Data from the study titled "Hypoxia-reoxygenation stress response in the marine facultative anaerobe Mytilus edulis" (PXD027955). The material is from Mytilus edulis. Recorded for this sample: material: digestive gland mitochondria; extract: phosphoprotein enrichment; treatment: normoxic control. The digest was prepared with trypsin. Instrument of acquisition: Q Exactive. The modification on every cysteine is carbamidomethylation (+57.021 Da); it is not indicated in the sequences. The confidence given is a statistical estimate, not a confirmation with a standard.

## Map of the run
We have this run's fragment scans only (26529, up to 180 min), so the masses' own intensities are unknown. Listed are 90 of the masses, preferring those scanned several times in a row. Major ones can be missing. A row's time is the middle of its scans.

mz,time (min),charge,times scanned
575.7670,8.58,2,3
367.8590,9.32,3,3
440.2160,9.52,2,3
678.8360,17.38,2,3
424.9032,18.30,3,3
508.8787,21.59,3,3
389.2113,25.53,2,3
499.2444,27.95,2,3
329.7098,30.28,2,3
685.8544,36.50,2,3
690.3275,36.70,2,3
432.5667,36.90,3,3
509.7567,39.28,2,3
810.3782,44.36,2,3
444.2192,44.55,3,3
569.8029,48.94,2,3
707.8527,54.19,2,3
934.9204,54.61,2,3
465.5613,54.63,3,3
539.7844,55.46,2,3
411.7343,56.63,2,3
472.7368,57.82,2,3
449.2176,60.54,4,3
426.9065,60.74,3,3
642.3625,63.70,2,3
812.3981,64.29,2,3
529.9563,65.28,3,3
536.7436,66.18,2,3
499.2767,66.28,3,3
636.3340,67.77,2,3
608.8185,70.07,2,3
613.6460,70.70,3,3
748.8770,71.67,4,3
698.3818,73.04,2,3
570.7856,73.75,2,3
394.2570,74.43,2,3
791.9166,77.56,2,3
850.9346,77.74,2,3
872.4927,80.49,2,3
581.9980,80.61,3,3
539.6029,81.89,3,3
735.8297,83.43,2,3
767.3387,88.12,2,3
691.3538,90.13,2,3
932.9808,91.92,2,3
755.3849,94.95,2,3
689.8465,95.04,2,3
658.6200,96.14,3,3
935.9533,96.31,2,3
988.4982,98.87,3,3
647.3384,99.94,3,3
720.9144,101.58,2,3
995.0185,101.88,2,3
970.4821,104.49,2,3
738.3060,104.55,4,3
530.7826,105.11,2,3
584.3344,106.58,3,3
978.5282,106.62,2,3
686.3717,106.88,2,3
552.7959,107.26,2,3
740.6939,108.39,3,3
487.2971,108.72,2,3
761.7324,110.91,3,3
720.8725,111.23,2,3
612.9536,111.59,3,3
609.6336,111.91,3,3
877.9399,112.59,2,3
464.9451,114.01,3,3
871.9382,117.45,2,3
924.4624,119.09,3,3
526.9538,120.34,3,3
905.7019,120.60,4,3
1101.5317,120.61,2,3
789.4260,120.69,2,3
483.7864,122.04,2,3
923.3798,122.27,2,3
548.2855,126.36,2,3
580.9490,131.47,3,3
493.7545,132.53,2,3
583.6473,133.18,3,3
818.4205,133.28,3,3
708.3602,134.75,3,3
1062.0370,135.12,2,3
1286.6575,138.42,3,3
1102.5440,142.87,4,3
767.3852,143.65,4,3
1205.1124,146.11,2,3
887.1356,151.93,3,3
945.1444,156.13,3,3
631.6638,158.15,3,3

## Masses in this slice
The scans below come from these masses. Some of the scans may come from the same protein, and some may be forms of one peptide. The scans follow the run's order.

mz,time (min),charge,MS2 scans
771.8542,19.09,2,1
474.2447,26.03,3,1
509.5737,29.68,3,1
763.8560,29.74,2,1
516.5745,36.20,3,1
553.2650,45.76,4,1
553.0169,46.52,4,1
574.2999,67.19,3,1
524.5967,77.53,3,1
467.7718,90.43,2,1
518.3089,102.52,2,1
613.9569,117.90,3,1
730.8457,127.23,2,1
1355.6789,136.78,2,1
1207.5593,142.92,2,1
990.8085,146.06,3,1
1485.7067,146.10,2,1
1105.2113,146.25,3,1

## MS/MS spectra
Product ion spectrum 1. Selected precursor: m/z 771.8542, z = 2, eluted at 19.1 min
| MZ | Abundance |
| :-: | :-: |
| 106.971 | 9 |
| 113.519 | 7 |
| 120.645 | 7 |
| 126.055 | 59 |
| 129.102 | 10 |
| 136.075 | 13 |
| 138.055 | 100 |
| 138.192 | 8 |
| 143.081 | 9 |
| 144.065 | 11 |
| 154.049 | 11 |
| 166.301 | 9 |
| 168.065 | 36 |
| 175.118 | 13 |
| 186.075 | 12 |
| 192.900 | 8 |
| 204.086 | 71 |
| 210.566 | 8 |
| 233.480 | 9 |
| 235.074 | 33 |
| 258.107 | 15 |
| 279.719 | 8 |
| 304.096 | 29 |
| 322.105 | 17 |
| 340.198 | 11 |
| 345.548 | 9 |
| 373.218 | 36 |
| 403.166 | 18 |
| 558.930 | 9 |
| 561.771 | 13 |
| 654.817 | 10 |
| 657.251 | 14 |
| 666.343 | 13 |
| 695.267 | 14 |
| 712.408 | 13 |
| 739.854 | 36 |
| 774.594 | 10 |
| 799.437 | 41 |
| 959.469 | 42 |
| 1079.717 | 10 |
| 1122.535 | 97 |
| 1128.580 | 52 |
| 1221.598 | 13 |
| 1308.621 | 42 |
Best hit: SM(ox)SVYCSPNKPTR
Confidence in the match: 99%
Other contenders: none
From: Calcium-transporting ATPase (MEDL_15217, A0A8S3R0W7)
Interpreted peaks:
  1122.535 y9
  959.469 y8
  1308.621 y11
  799.437 y7
  739.854 parent-CH4SO^2
  373.218 y3
  235.074 b2
  304.096 b3-H2O
  403.166 b4-H2O
  322.105 b3
  258.107 b3-CH4SO
  712.408 y6
  175.118 y1
  136.075 immonium Y
  1221.598 y10
  561.771 y9^2
  340.198 int PNK
  654.817 y11^2

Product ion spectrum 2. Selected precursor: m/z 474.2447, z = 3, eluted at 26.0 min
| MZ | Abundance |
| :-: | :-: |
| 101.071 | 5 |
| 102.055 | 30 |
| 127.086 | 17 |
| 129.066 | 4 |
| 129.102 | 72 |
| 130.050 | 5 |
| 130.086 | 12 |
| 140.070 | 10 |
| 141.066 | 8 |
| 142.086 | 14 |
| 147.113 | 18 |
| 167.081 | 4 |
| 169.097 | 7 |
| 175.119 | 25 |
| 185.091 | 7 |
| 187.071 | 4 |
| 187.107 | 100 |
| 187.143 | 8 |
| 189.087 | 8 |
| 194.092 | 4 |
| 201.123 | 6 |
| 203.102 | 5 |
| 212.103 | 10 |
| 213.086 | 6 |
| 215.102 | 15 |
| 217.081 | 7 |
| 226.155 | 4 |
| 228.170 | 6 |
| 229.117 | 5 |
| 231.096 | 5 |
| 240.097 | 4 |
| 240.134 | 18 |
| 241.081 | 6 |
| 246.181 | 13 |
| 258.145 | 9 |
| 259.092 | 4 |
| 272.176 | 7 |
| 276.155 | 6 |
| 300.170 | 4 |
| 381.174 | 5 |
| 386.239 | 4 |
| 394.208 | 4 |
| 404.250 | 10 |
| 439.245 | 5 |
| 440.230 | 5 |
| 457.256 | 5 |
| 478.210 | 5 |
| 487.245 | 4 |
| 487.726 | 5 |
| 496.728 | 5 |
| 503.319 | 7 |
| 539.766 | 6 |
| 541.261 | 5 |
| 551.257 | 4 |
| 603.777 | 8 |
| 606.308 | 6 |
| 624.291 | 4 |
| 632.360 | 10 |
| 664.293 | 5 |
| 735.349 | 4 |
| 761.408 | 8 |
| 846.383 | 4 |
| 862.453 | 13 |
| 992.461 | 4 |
Best hit: QTLSETEEVKEK
Confidence in the match: 99%
Other contenders: none
From: Uncharacterized protein C16G5.07c,Stomatin-like protein 2, mitochondrial (MEDL_5440, A0A8S3Q175)
Interpreted peaks:
  129.102 y1-H2O
  102.055 immonium E
  147.113 y1
  862.453 y7
  130.086 y1-NH3
  212.103 b2-H2O
  632.360 y5
  404.250 y3
  258.145 y2-H2O
  761.408 y6
  503.319 y4
  276.155 y2
  539.766 y9^2
  213.086 b2-NH3
  541.261 b5-H2O
  101.071 a1
  386.239 y3-H2O
  487.245 y8-H2O^2

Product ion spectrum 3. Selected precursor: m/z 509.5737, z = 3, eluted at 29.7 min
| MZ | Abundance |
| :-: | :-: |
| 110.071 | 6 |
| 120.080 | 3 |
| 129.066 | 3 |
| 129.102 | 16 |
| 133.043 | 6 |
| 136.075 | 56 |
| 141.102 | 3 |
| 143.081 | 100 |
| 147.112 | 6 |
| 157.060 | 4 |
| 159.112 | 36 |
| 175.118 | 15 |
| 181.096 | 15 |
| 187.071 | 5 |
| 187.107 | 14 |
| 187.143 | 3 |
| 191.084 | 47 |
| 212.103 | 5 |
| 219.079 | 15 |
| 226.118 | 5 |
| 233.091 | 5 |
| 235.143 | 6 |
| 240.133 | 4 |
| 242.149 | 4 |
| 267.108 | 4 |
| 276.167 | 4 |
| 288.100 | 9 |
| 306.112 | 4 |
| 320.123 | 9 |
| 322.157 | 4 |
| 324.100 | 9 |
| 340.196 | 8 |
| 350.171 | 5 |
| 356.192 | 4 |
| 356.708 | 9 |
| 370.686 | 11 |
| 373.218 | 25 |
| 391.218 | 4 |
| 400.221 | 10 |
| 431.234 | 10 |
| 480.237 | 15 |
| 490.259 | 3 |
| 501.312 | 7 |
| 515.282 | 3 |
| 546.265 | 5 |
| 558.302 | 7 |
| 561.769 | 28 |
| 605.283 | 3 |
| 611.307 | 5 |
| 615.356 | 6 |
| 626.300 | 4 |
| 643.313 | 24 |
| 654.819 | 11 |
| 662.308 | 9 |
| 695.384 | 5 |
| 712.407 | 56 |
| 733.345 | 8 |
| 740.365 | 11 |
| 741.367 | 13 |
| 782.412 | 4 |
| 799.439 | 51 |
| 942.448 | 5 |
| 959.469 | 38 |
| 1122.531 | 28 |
Compared with scan 1, the neutral mass is about 15.99 Da lighter. The peaks in common include scan 1's y1, y3, y6, y7, y8, y9, y9^2 and y11^2. Shifted by that mass: scan 1's b2 to 219.079, b3 to 306.112.
Best hit: SMSVYCSPNKPTR
Confidence in the match: 99%
Other contenders: none
From: Calcium-transporting ATPase (MEDL_15217, A0A8S3R0W7)
Interpreted peaks:
  712.407 y6
  136.075 immonium Y
  799.439 y7
  191.084 a2
  959.469 y8
  159.112 int SV-CO
  561.769 y9^2
  1122.531 y9
  373.218 y3
  219.079 b2
  175.118 y1
  480.237 y8^2
  187.107 int SV
  654.819 y11^2
  400.221 y7^2
  324.100 int YC
  356.708 y6^2
  288.100 b3-H2O
  340.196 int PNK
  501.312 y4
  133.043 immonium C(cam)
  615.356 y5
  695.384 y6-NH3
  212.103 int PN
  942.448 y8-NH3
  350.171 int SVY
  611.307 y10^2
  782.412 y7-NH3
  391.218 y7-H2O^2
  356.192 y3-NH3
  276.167 y2
  306.112 b3

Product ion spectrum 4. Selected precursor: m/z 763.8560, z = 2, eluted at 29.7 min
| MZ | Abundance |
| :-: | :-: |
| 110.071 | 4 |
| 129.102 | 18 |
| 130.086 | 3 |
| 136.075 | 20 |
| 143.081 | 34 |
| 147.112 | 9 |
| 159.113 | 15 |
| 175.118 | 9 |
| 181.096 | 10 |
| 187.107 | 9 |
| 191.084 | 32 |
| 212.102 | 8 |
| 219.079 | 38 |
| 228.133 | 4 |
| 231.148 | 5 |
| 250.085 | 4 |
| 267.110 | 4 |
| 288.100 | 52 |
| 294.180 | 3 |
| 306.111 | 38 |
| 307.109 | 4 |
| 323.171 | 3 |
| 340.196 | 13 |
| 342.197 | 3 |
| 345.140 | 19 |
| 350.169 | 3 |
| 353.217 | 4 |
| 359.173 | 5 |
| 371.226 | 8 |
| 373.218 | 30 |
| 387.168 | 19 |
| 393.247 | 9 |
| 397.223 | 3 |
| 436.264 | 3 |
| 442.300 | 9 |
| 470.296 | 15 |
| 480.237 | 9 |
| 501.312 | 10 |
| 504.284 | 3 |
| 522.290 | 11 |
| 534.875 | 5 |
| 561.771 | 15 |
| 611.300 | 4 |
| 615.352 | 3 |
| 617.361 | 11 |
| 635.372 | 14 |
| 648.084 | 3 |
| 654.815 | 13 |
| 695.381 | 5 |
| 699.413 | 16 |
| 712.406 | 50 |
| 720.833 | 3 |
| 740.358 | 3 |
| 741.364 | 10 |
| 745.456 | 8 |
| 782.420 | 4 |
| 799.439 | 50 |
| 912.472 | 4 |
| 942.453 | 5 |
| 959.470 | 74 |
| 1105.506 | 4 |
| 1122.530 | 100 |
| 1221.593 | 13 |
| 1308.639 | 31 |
The same neutral mass as scan 3, in a different charge state and at about the same time. Recurring here: scan 3's y6, y7, y8, y8^2, y9, y9^2, y10^2 and y11^2.
Best hit: SMSVYCSPNKPTR
Confidence in the match: 99%
Other contenders: none
From: Calcium-transporting ATPase (MEDL_15217, A0A8S3R0W7)
Interpreted peaks:
  1122.530 y9
  959.470 y8
  288.100 b3-H2O
  712.406 y6
  799.439 y7
  306.111 b3
  219.079 b2
  191.084 a2
  1308.639 y11
  373.218 y3
  136.075 immonium Y
  387.168 b4-H2O
  561.771 y9^2
  159.113 int SV-CO
  654.815 y11^2
  340.196 int PNK
  1221.593 y10
  501.312 y4
  175.118 y1
  480.237 y8^2
  187.107 int SV
  212.102 int PN
  695.381 y6-NH3
  1105.506 y9-NH3
  611.300 y10^2
  782.420 y7-NH3
  615.352 y5
  350.169 int SVY

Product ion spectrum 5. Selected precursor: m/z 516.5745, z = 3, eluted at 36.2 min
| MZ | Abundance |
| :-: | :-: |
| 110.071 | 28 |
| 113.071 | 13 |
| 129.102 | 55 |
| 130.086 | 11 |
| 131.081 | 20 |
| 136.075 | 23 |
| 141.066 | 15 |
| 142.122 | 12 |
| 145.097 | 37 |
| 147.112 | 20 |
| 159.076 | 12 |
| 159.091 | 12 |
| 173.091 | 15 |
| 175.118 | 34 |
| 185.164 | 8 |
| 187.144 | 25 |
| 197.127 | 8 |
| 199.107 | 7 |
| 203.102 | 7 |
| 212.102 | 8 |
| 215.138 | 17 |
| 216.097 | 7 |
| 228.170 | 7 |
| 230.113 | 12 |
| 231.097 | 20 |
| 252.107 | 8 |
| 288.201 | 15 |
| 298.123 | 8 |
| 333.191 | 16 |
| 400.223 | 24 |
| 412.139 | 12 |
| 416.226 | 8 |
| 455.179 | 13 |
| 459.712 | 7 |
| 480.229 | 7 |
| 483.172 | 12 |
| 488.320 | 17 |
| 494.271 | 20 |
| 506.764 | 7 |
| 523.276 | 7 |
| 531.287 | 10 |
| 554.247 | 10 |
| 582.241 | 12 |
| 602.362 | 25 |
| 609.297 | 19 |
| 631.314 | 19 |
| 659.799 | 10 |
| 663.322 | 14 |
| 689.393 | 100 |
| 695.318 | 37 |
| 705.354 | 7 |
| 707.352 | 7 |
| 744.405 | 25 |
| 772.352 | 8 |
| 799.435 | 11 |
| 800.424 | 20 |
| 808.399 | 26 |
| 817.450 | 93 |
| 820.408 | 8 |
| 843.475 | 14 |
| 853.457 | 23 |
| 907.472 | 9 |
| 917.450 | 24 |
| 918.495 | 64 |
Best hit: GTACNHVISQM(ox)WK
Confidence in the match: 99%
Other contenders: none
From: Calcium-transporting ATPase (MEDL_15217, A0A8S3R0W7)
Interpreted peaks:
  129.102 y1-H2O
  695.318 y5
  110.071 immonium H
  808.399 y6
  744.405 y6-CH4SO
  131.081 a2
  147.112 y1
  631.314 y5-CH4SO
  333.191 y2
  141.066 b2-H2O
  843.475 y7-CH4SO
  159.091 immonium W
  159.076 b2
  483.172 int ACNH
  230.113 b3
  412.139 int CNH
  130.086 y1-NH3
  659.799 y10^2
  907.472 y7
  212.102 b3-H2O
  416.226 y3-CH4SO
  480.229 y3
Likely co-fragmented peptide: ITQSNSILR, charge 2, m/z 516.30; its peaks: y1 175.118, b2 215.138, y2 288.201, y4 488.320, y5 602.362, y6 689.393, y7 817.450, y8 918.495

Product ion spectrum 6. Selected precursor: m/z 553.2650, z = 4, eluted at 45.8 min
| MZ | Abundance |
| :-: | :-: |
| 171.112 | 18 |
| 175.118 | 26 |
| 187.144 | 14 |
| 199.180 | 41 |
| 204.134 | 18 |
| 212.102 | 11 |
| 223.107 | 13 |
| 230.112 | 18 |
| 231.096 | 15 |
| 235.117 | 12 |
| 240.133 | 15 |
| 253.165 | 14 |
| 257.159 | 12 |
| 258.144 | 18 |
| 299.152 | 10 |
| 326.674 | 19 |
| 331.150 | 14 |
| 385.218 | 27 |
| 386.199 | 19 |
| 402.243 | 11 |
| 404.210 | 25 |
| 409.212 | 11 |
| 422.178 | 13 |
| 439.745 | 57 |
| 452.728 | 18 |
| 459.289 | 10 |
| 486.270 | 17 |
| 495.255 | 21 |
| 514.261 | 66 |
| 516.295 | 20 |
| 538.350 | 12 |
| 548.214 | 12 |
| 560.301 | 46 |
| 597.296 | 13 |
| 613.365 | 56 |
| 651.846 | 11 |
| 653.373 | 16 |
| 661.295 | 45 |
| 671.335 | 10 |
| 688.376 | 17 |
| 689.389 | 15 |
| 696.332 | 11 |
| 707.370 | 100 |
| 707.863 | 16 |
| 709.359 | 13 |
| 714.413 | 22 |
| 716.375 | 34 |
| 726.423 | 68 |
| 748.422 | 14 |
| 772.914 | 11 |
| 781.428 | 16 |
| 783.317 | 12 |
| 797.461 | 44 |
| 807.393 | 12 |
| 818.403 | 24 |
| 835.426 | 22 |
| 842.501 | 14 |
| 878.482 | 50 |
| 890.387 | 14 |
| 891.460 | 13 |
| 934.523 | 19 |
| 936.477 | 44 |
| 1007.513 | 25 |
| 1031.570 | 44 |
Best hit: IRDEM(ox)MDTETEKTPLQQK with an M+1 precursor
Confidence in the match: 98%
Other contenders: none
From: Calcium-transporting ATPase (MEDL_15217, A0A8S3R0W7)
Interpreted peaks:
  514.261 b4
  613.365 y5
  661.295 b5
  385.218 b3
  714.413 y6
  386.199 y3-NH3
  258.144 y2-NH3
  253.165 b2-NH3
  842.501 y7
  331.150 b5^2
  709.359 y12^2
  597.296 b5-CH4SO
  257.159 y2-H2O
  548.214 int RDEM(ox)
  651.846 y11^2

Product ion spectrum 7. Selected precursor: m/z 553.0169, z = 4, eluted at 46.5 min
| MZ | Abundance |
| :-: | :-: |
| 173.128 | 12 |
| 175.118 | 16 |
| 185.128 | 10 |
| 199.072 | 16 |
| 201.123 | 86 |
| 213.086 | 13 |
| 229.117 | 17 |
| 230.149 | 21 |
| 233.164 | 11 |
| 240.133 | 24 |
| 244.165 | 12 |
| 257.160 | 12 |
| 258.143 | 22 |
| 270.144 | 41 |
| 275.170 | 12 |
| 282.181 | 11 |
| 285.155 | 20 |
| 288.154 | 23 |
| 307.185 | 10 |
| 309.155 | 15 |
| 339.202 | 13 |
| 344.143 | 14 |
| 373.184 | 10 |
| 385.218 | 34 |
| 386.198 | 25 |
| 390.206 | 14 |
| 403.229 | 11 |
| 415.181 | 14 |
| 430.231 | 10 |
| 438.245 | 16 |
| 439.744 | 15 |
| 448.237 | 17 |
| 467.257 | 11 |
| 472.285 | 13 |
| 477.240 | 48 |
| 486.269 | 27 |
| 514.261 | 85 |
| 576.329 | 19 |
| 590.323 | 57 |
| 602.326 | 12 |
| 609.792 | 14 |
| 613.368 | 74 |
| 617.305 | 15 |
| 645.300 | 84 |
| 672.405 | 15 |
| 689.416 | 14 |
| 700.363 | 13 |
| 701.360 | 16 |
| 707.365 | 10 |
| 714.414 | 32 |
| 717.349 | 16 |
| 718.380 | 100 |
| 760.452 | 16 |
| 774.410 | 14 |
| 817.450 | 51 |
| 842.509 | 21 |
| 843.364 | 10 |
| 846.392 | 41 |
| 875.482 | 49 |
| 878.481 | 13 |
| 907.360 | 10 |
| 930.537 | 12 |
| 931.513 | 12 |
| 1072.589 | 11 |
Best hit: IRDEMM(ox)DTETEKTPLQQK
Confidence in the match: 98%
Other contenders: none
From: Calcium-transporting ATPase (MEDL_15217, A0A8S3R0W7)
Interpreted peaks:
  514.261 b4
  645.300 b5
  613.368 y5
  385.218 b3
  714.414 y6
  486.269 a4
  386.198 y3-NH3
  258.143 y2-NH3
  842.509 y7
  617.305 a5
  700.363 y12-H2O^2
  339.202 int PLQ
  275.170 y2
  257.160 y2-H2O
  1072.589 y9
  467.257 int PLQQ
  403.229 y3
  907.360 b7
  843.364 b7-CH4SO
  307.185 y5^2

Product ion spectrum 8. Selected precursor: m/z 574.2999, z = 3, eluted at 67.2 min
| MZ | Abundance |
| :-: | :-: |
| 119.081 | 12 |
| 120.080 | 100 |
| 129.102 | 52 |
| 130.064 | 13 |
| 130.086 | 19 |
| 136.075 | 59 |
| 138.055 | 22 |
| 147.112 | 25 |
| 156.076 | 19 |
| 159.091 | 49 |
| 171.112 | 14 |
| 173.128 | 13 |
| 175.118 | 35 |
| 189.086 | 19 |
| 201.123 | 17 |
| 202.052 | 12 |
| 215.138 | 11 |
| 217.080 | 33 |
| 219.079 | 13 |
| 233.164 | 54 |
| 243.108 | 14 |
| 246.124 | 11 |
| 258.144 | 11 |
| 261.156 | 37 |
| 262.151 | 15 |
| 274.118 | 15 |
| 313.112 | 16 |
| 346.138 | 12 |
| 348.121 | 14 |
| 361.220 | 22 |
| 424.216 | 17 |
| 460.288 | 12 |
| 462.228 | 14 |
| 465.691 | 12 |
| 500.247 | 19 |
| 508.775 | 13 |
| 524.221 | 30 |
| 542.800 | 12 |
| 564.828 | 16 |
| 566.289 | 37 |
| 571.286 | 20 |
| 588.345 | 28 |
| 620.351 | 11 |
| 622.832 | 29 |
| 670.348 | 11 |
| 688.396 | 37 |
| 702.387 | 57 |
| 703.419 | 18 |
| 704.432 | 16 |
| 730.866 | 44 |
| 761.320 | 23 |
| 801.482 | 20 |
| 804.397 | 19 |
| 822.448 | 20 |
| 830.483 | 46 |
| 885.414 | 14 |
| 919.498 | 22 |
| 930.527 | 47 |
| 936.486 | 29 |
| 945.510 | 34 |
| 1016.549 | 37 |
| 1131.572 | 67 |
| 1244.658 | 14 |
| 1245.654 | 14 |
Best hit: IFSEIDADKNQVVSR
Confidence in the match: 99%
Other contenders: none
From: Sulfhydryl light chain (MEDL_67701, A0A8S3VJB0)
Interpreted peaks:
  120.080 immonium F
  1131.572 y10
  702.387 y6
  233.164 a2
  830.483 y7
  730.866 y13^2
  1016.549 y9
  261.156 b2
  566.289 y10^2
  175.118 y1
  945.510 y8
  217.080 int SE
  622.832 y11^2
  588.345 y5
  361.220 y3
  804.397 y14^2
  189.086 int SE-CO
  262.151 y2
  243.108 int NQ
  1245.654 y11 isotope
  1244.658 y11
  508.775 y9^2
  460.288 y4

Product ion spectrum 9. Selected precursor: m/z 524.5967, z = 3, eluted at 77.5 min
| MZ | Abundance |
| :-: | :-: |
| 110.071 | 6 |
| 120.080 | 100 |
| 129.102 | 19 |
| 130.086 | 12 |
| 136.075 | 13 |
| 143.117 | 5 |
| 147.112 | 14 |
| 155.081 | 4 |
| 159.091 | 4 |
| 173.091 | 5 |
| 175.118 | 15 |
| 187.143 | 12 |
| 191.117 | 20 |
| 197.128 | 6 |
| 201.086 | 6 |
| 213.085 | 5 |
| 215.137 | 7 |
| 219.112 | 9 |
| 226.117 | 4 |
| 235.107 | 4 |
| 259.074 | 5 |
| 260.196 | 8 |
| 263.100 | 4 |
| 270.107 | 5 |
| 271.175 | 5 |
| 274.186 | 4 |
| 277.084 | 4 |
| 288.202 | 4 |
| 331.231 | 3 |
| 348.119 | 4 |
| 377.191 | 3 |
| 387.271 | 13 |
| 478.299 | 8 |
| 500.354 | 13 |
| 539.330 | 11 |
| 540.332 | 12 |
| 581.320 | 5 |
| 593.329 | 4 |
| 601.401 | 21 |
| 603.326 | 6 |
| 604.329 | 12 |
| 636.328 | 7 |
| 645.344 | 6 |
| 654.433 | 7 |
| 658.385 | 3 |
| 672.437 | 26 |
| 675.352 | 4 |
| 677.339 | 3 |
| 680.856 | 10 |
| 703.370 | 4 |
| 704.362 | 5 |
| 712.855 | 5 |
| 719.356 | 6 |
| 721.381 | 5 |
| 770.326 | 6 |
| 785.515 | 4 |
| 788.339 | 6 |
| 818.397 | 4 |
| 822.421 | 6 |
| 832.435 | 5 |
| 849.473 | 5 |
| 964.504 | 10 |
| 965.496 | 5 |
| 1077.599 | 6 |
Best hit: FAEM(ox)IDKQDFALK
Confidence in the match: 99%
Other contenders: none
From: ARMC4 (MEDL_50782, A0A8S3U380)
Interpreted peaks:
  120.080 immonium F
  191.117 a2
  129.102 y1-H2O
  147.112 y1
  130.086 y1-NH3
  680.856 y12-CH4SO^2
  964.504 y8
  219.112 b2
  260.196 y2
  478.299 y4
  1077.599 y9
  704.362 y6-NH3
  721.381 y6
  849.473 y7
  712.855 y12^2
  348.119 int AEM(ox)
  703.370 y6-H2O
  593.329 y5
  331.231 y3
  677.339 y11^2

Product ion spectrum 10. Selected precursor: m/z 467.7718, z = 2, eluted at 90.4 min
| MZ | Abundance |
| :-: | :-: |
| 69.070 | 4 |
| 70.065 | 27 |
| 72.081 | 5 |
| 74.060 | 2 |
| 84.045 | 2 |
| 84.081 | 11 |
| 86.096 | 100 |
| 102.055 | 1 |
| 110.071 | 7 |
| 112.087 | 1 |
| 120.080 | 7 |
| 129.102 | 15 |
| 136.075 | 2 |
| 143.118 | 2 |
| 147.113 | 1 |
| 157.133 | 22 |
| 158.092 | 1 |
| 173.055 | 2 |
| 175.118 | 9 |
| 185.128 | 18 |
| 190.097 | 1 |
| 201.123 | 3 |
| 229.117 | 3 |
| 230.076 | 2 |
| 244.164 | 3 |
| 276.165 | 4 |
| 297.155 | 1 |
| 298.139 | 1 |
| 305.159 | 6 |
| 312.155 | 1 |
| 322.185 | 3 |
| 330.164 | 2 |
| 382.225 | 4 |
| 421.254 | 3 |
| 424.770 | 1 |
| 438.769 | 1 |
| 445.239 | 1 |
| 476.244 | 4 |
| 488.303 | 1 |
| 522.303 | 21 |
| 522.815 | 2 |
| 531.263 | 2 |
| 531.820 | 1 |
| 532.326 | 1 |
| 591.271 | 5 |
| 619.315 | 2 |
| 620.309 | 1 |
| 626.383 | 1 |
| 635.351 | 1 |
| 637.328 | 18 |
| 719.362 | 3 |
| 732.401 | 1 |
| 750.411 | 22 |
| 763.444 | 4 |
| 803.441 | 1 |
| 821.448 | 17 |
Best hit: IALDTVFR
Confidence in the match: 99%
Other contenders: none
From: Uncharacterized protein C16G5.07c,Stomatin-like protein 2, mitochondrial (MEDL_5440, A0A8S3Q175)
Interpreted peaks:
  86.096 immonium L/I
  157.133 a2
  750.411 y6
  522.303 y4
  637.328 y5
  185.128 b2
  821.448 y7
  175.118 y1
  120.080 immonium F
  305.159 y2-NH3
  72.081 immonium V
  322.185 y2
  421.254 y3
  201.123 int TV
  229.117 int LD
  74.060 immonium T
  330.164 int LDT
  619.315 y5-H2O
  158.092 y1-NH3
  312.155 int LDT-H2O
  803.441 y7-H2O
  112.087 immonium R-NH3
  732.401 y6-H2O

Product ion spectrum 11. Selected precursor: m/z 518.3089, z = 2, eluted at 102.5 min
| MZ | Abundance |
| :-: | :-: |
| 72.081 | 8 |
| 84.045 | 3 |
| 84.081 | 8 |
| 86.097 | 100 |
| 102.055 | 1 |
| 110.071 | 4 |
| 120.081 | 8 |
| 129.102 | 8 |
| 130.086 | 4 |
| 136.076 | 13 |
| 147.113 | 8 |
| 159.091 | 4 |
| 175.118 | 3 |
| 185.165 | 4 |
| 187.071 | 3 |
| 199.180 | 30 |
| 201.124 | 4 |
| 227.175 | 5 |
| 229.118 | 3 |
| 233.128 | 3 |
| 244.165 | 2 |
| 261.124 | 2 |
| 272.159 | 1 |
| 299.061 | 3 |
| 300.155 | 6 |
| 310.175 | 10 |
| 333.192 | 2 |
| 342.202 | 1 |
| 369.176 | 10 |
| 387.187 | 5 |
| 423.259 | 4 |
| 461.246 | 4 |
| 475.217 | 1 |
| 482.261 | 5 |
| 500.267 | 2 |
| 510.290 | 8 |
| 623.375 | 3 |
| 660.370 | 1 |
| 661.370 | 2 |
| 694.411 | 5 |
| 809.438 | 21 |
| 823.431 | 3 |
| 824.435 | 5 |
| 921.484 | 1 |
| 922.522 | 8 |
Best hit: none found

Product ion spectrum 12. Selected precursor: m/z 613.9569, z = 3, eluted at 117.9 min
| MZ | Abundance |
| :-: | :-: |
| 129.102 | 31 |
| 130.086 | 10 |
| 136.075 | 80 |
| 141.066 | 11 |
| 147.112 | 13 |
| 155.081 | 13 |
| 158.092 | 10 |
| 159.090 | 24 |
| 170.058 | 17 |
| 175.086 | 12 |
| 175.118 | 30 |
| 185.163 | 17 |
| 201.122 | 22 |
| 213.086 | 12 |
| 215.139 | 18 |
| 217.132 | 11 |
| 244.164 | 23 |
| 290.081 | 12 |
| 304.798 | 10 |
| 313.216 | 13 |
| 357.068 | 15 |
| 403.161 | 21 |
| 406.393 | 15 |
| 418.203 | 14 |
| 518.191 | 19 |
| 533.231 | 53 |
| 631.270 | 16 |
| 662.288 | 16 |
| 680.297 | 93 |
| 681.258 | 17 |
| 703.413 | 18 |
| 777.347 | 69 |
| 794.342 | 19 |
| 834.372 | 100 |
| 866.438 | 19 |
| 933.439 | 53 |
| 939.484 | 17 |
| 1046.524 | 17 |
Best hit: IYDCELIVGPFDENR
Confidence in the match: 99%
Other contenders: none
From: CUB domain-containing protein (MEDL_35329, A0A8S3SPM3)
Interpreted peaks:
  834.372 y7
  680.297 y5
  136.075 immonium Y
  777.347 y6
  533.231 y4
  933.439 y8
  175.118 y1
  403.161 int CEL
  518.191 int DCEL
  794.342 b6
  681.258 b5
  1046.524 y9
  662.288 y5-H2O
  418.203 y3
  155.081 int GP
  290.081 int CE
  158.092 y1-NH3

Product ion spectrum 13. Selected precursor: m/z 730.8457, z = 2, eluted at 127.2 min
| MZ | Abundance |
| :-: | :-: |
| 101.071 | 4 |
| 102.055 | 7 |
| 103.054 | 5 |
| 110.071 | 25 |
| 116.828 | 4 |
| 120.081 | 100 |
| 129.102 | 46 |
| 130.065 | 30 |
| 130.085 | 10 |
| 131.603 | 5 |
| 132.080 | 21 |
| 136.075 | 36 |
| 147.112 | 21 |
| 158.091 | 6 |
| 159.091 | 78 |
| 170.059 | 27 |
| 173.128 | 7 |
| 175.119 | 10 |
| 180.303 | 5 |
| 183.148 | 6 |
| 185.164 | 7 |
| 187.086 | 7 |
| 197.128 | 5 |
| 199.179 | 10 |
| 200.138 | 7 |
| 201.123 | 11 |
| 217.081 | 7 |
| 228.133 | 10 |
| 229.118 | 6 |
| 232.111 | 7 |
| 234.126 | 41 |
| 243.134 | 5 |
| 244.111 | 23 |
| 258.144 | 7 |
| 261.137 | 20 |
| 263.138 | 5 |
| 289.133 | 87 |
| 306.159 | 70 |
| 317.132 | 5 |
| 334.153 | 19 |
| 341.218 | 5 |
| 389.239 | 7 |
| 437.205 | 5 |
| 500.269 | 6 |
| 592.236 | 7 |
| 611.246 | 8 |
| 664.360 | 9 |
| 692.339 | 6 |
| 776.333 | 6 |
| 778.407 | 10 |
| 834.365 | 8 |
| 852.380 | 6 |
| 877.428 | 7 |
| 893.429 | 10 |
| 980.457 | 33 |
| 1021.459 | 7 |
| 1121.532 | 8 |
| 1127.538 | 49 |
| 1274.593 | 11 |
Best hit: WFFSDNFQIEK
Confidence in the match: 99%
Other contenders: none
From: Uncharacterized protein (MEDL_12626, A0A8S3QMB7)
Interpreted peaks:
  120.081 immonium F
  159.091 immonium W
  306.159 a2
  1127.538 y9
  129.102 y1-H2O
  980.457 y8
  147.112 y1
  334.153 b2
  1274.593 y10
  778.407 y6
  130.085 y1-NH3
  893.429 y7
  664.360 y5
  258.144 y2-H2O
  389.239 y3
  102.055 immonium E
  500.269 y4-NH3
  243.134 int IE
  101.071 immonium Q

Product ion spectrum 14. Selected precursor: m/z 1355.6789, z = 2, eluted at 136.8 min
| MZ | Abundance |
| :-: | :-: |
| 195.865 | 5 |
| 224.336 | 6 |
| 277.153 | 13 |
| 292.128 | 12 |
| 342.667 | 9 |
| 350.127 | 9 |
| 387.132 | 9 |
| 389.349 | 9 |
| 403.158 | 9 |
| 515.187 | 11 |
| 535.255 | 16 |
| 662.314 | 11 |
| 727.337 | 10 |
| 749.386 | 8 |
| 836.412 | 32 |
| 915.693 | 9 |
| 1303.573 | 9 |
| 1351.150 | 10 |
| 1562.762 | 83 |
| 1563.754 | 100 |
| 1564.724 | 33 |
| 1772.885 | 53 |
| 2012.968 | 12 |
Best hit: YLLQYQEPIPCEQLVSTLCDIK
Confidence in the match: 90%
Other contenders: none
From: Proteasome subunit alpha type (MEDL_8808, A0A8S3QEN5)
Interpreted peaks:
  1563.754 y13 isotope
  1562.762 y13
  1772.885 y15
  836.412 y7
  535.255 y4
  277.153 b2
  292.128 int QY
  2012.968 y17-NH3
  515.187 int PCEQ
  387.132 int PCE
  749.386 y6

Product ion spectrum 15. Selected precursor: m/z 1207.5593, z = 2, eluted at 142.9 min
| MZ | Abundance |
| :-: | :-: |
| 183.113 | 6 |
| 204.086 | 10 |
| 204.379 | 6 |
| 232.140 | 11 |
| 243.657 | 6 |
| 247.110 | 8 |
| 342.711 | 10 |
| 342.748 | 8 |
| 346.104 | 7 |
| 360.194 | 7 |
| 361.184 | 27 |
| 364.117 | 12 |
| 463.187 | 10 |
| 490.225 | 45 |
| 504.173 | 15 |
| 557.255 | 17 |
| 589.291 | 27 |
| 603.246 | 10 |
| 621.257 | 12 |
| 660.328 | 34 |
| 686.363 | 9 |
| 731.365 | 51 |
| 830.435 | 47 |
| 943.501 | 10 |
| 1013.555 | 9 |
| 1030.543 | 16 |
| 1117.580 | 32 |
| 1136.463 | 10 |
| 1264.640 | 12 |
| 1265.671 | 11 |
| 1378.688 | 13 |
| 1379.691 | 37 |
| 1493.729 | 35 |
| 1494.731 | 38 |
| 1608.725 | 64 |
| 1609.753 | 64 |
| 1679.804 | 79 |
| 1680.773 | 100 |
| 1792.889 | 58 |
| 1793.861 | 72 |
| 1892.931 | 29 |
Best hit: SASEM(ox)VLADDNFSSIVAAVEEGR with an M+1 precursor
Confidence in the match: 25%
Other contenders: SASEM(ox)VLADDN(deam)FSSIVAAVEEGR, probability 10%
The extra dalton could be deamidation or an isotope peak.
From: Calcium-transporting ATPase (MEDL_15217, A0A8S3R0W7), if the peptide is right
Interpreted peaks under the best match:
  1679.804 y16
  1608.725 y15
  1792.889 y17
  731.365 y7
  830.435 y8
  490.225 y4
  1494.731 y14 isotope
  1379.691 y13 isotope
  1493.729 y14
  660.328 y6
  1117.580 y11
  589.291 y5
  361.184 y3
  557.255 b6-CH4SO
  1030.543 y10
  504.173 b5-H2O
  1378.688 y13
  364.117 int SEM(ox)
  621.257 b6
  1264.640 y12
  232.140 y2
  603.246 b6-H2O
  463.187 int SEM(ox)V
  247.110 int M(ox)V
  346.104 int SEM(ox)-H2O
  360.194 int M(ox)VL

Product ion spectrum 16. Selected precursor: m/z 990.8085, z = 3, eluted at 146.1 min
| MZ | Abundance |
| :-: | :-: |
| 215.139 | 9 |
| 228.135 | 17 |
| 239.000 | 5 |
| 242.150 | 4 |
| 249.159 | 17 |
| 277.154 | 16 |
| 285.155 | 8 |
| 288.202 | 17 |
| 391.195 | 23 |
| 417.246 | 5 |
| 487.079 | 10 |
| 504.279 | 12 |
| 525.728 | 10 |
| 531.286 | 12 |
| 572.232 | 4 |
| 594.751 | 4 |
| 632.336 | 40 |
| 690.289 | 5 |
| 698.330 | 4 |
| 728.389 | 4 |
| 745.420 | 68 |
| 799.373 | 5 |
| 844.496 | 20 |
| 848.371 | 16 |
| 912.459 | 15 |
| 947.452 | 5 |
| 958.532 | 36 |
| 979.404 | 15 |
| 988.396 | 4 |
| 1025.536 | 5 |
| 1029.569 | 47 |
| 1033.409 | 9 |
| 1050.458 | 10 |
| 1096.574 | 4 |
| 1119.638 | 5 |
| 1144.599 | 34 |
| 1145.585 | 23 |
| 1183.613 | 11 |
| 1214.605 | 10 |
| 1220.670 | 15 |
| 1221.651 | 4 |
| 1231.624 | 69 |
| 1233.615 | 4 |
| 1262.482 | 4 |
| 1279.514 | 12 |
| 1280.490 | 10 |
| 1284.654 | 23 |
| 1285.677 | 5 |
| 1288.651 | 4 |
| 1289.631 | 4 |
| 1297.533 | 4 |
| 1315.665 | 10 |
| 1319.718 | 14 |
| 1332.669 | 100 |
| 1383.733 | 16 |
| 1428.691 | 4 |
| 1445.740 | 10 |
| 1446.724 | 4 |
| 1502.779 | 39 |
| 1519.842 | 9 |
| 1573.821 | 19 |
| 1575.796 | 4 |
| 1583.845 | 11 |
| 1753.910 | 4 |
Best hit: IYNLNDDMACSVAGITSDANVLTNELR with an M+1 precursor
Confidence in the match: 99%
Other contenders: none
From: Proteasome subunit alpha type (MEDL_8808, A0A8S3QEN5)
Interpreted peaks:
  1332.669 y12
  1231.624 y11
  745.420 y6
  1029.569 y9
  632.336 y5
  1502.779 y14
  958.532 y8
  1144.599 y10
  391.195 b3
  844.496 y7
  1573.821 y15
  249.159 a2
  288.202 y2
  228.135 int NL
  277.154 b2
  848.371 b7
  979.404 b8
  531.286 y4
  1279.514 b11-H2O
  504.279 b4
  1050.458 b9
  1445.740 y13
  1315.665 y12-NH3
  1280.490 b11-NH3
  1214.605 y11-NH3
  215.139 int IT
  285.155 int ANV
  417.246 y3
  1297.533 b11
  728.389 y6-NH3
  242.150 int AGI

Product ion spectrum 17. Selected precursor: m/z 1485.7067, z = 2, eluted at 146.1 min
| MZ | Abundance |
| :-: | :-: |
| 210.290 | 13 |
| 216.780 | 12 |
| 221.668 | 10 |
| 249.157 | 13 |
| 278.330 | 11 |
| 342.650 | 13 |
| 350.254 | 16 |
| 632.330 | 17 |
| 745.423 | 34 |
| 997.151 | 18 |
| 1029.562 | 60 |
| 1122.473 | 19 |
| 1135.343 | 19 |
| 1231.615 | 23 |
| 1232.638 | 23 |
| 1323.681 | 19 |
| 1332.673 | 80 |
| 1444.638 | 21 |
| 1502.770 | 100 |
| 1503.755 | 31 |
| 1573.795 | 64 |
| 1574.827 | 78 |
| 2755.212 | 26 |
Best hit: IYNLNDDMACSVAGITSDANVLTNELR with an M+1 precursor
Confidence in the match: 85%
Other contenders: none
From: Proteasome subunit alpha type (MEDL_8808, A0A8S3QEN5)
Interpreted peaks:
  1502.770 y14
  1332.673 y12
  1573.795 y15
  1029.562 y9
  745.423 y6
  1231.615 y11
  632.330 y5
  249.157 a2

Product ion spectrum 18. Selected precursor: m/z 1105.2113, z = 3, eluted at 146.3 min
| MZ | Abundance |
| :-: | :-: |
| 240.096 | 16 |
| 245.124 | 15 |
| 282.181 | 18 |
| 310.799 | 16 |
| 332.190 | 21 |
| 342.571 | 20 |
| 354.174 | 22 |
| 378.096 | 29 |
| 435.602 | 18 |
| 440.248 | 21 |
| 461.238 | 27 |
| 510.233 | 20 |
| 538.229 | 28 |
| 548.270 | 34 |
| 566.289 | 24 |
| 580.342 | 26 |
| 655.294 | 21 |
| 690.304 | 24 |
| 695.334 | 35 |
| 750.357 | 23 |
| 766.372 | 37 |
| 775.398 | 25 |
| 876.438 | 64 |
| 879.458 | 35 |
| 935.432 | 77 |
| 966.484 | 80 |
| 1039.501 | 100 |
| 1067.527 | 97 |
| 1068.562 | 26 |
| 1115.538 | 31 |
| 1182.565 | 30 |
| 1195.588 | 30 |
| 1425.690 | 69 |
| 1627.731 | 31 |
Best hit: GNTVLLPANTGDVSSM(ox)VSQAMAIYTNLSEANK with an M+1 precursor
Confidence in the match: 50%
Other contenders: GNTVLLPANTGDVSSMVSQAM(ox)AIYTNLSEANK with an M+1 precursor, probability 5%
The doubt is over which residue is modified.
From: Uncharacterized protein C16G5.07c,Stomatin-like protein 2, mitochondrial (MEDL_5440, A0A8S3Q175), if the peptide is right
Interpreted peaks under the best match:
  1039.501 y9
  935.432 y17-NH3^2
  1425.690 y13
  876.438 y8
  548.270 y5
  461.238 y4
  580.342 b6-H2O
  775.398 y7
  354.174 b4-H2O
  332.190 y3
  282.181 int LPA
  245.124 a3

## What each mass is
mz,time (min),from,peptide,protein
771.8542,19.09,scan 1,SM(ox)SVYCSPNKPTR,Calcium-transporting ATPase (A0A8S3R0W7)
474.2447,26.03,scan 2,QTLSETEEVKEK,"Uncharacterized protein C16G5.07c,Stomatin-like protein 2, mitochondrial (A0A8S3Q175)"
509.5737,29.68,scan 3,SMSVYCSPNKPTR,Calcium-transporting ATPase (A0A8S3R0W7)
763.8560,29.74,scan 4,SMSVYCSPNKPTR,Calcium-transporting ATPase (A0A8S3R0W7)
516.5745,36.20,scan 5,GTACNHVISQM(ox)WK,Calcium-transporting ATPase (A0A8S3R0W7)
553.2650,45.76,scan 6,IRDEM(ox)MDTETEKTPLQQK with an M+1 precursor,Calcium-transporting ATPase (A0A8S3R0W7)
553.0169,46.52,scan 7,IRDEMM(ox)DTETEKTPLQQK,Calcium-transporting ATPase (A0A8S3R0W7)
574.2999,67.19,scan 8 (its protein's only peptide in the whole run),IFSEIDADKNQVVSR,Sulfhydryl light chain (A0A8S3VJB0) (rests on one peptide)
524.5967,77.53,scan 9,FAEM(ox)IDKQDFALK,ARMC4 (A0A8S3U380)
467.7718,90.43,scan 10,IALDTVFR,"Uncharacterized protein C16G5.07c,Stomatin-like protein 2, mitochondrial (A0A8S3Q175)"
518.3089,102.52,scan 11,no label,-
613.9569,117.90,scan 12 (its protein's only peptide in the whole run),IYDCELIVGPFDENR,CUB domain-containing protein (A0A8S3SPM3) (rests on one peptide)
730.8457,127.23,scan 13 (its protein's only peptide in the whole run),WFFSDNFQIEK,Uncharacterized protein (A0A8S3QMB7) (rests on one peptide)
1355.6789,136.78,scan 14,YLLQYQEPIPCEQLVSTLCDIK,Proteasome subunit alpha type (A0A8S3QEN5)
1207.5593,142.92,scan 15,SASEM(ox)VLADDNFSSIVAAVEEGR with an M+1 precursor (only a guess),"Calcium-transporting ATPase (A0A8S3R0W7), if the peptide is right"
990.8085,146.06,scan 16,IYNLNDDMACSVAGITSDANVLTNELR with an M+1 precursor,Proteasome subunit alpha type (A0A8S3QEN5)
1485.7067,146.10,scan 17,IYNLNDDMACSVAGITSDANVLTNELR with an M+1 precursor,Proteasome subunit alpha type (A0A8S3QEN5)
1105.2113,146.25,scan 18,GNTVLLPANTGDVSSM(ox)VSQAMAIYTNLSEANK with an M+1 precursor (uncertain),"Uncharacterized protein C16G5.07c,Stomatin-like protein 2, mitochondrial (A0A8S3Q175), if the peptide is right"

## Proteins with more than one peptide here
- Scans 1, 3, 4, 5, 6 and 7: 3 peptides of Calcium-transporting ATPase (MEDL_15217, A0A8S3R0W7). These scans cover residues 143-160, 376-388 and 401-413 of its 907 residues. Scan 15 may belong here too.
- Scans 2 and 10: 2 peptides of Uncharacterized protein C16G5.07c,Stomatin-like protein 2, mitochondrial (MEDL_5440, A0A8S3Q175). These scans cover residues 111-118 and 297-308 of its 342 residues. Scan 18 may belong here too.
- Scans 14, 16 and 17: 2 peptides of Proteasome subunit alpha type (MEDL_8808, A0A8S3QEN5). These scans cover residues 65-91 and 97-118 of its 255 residues.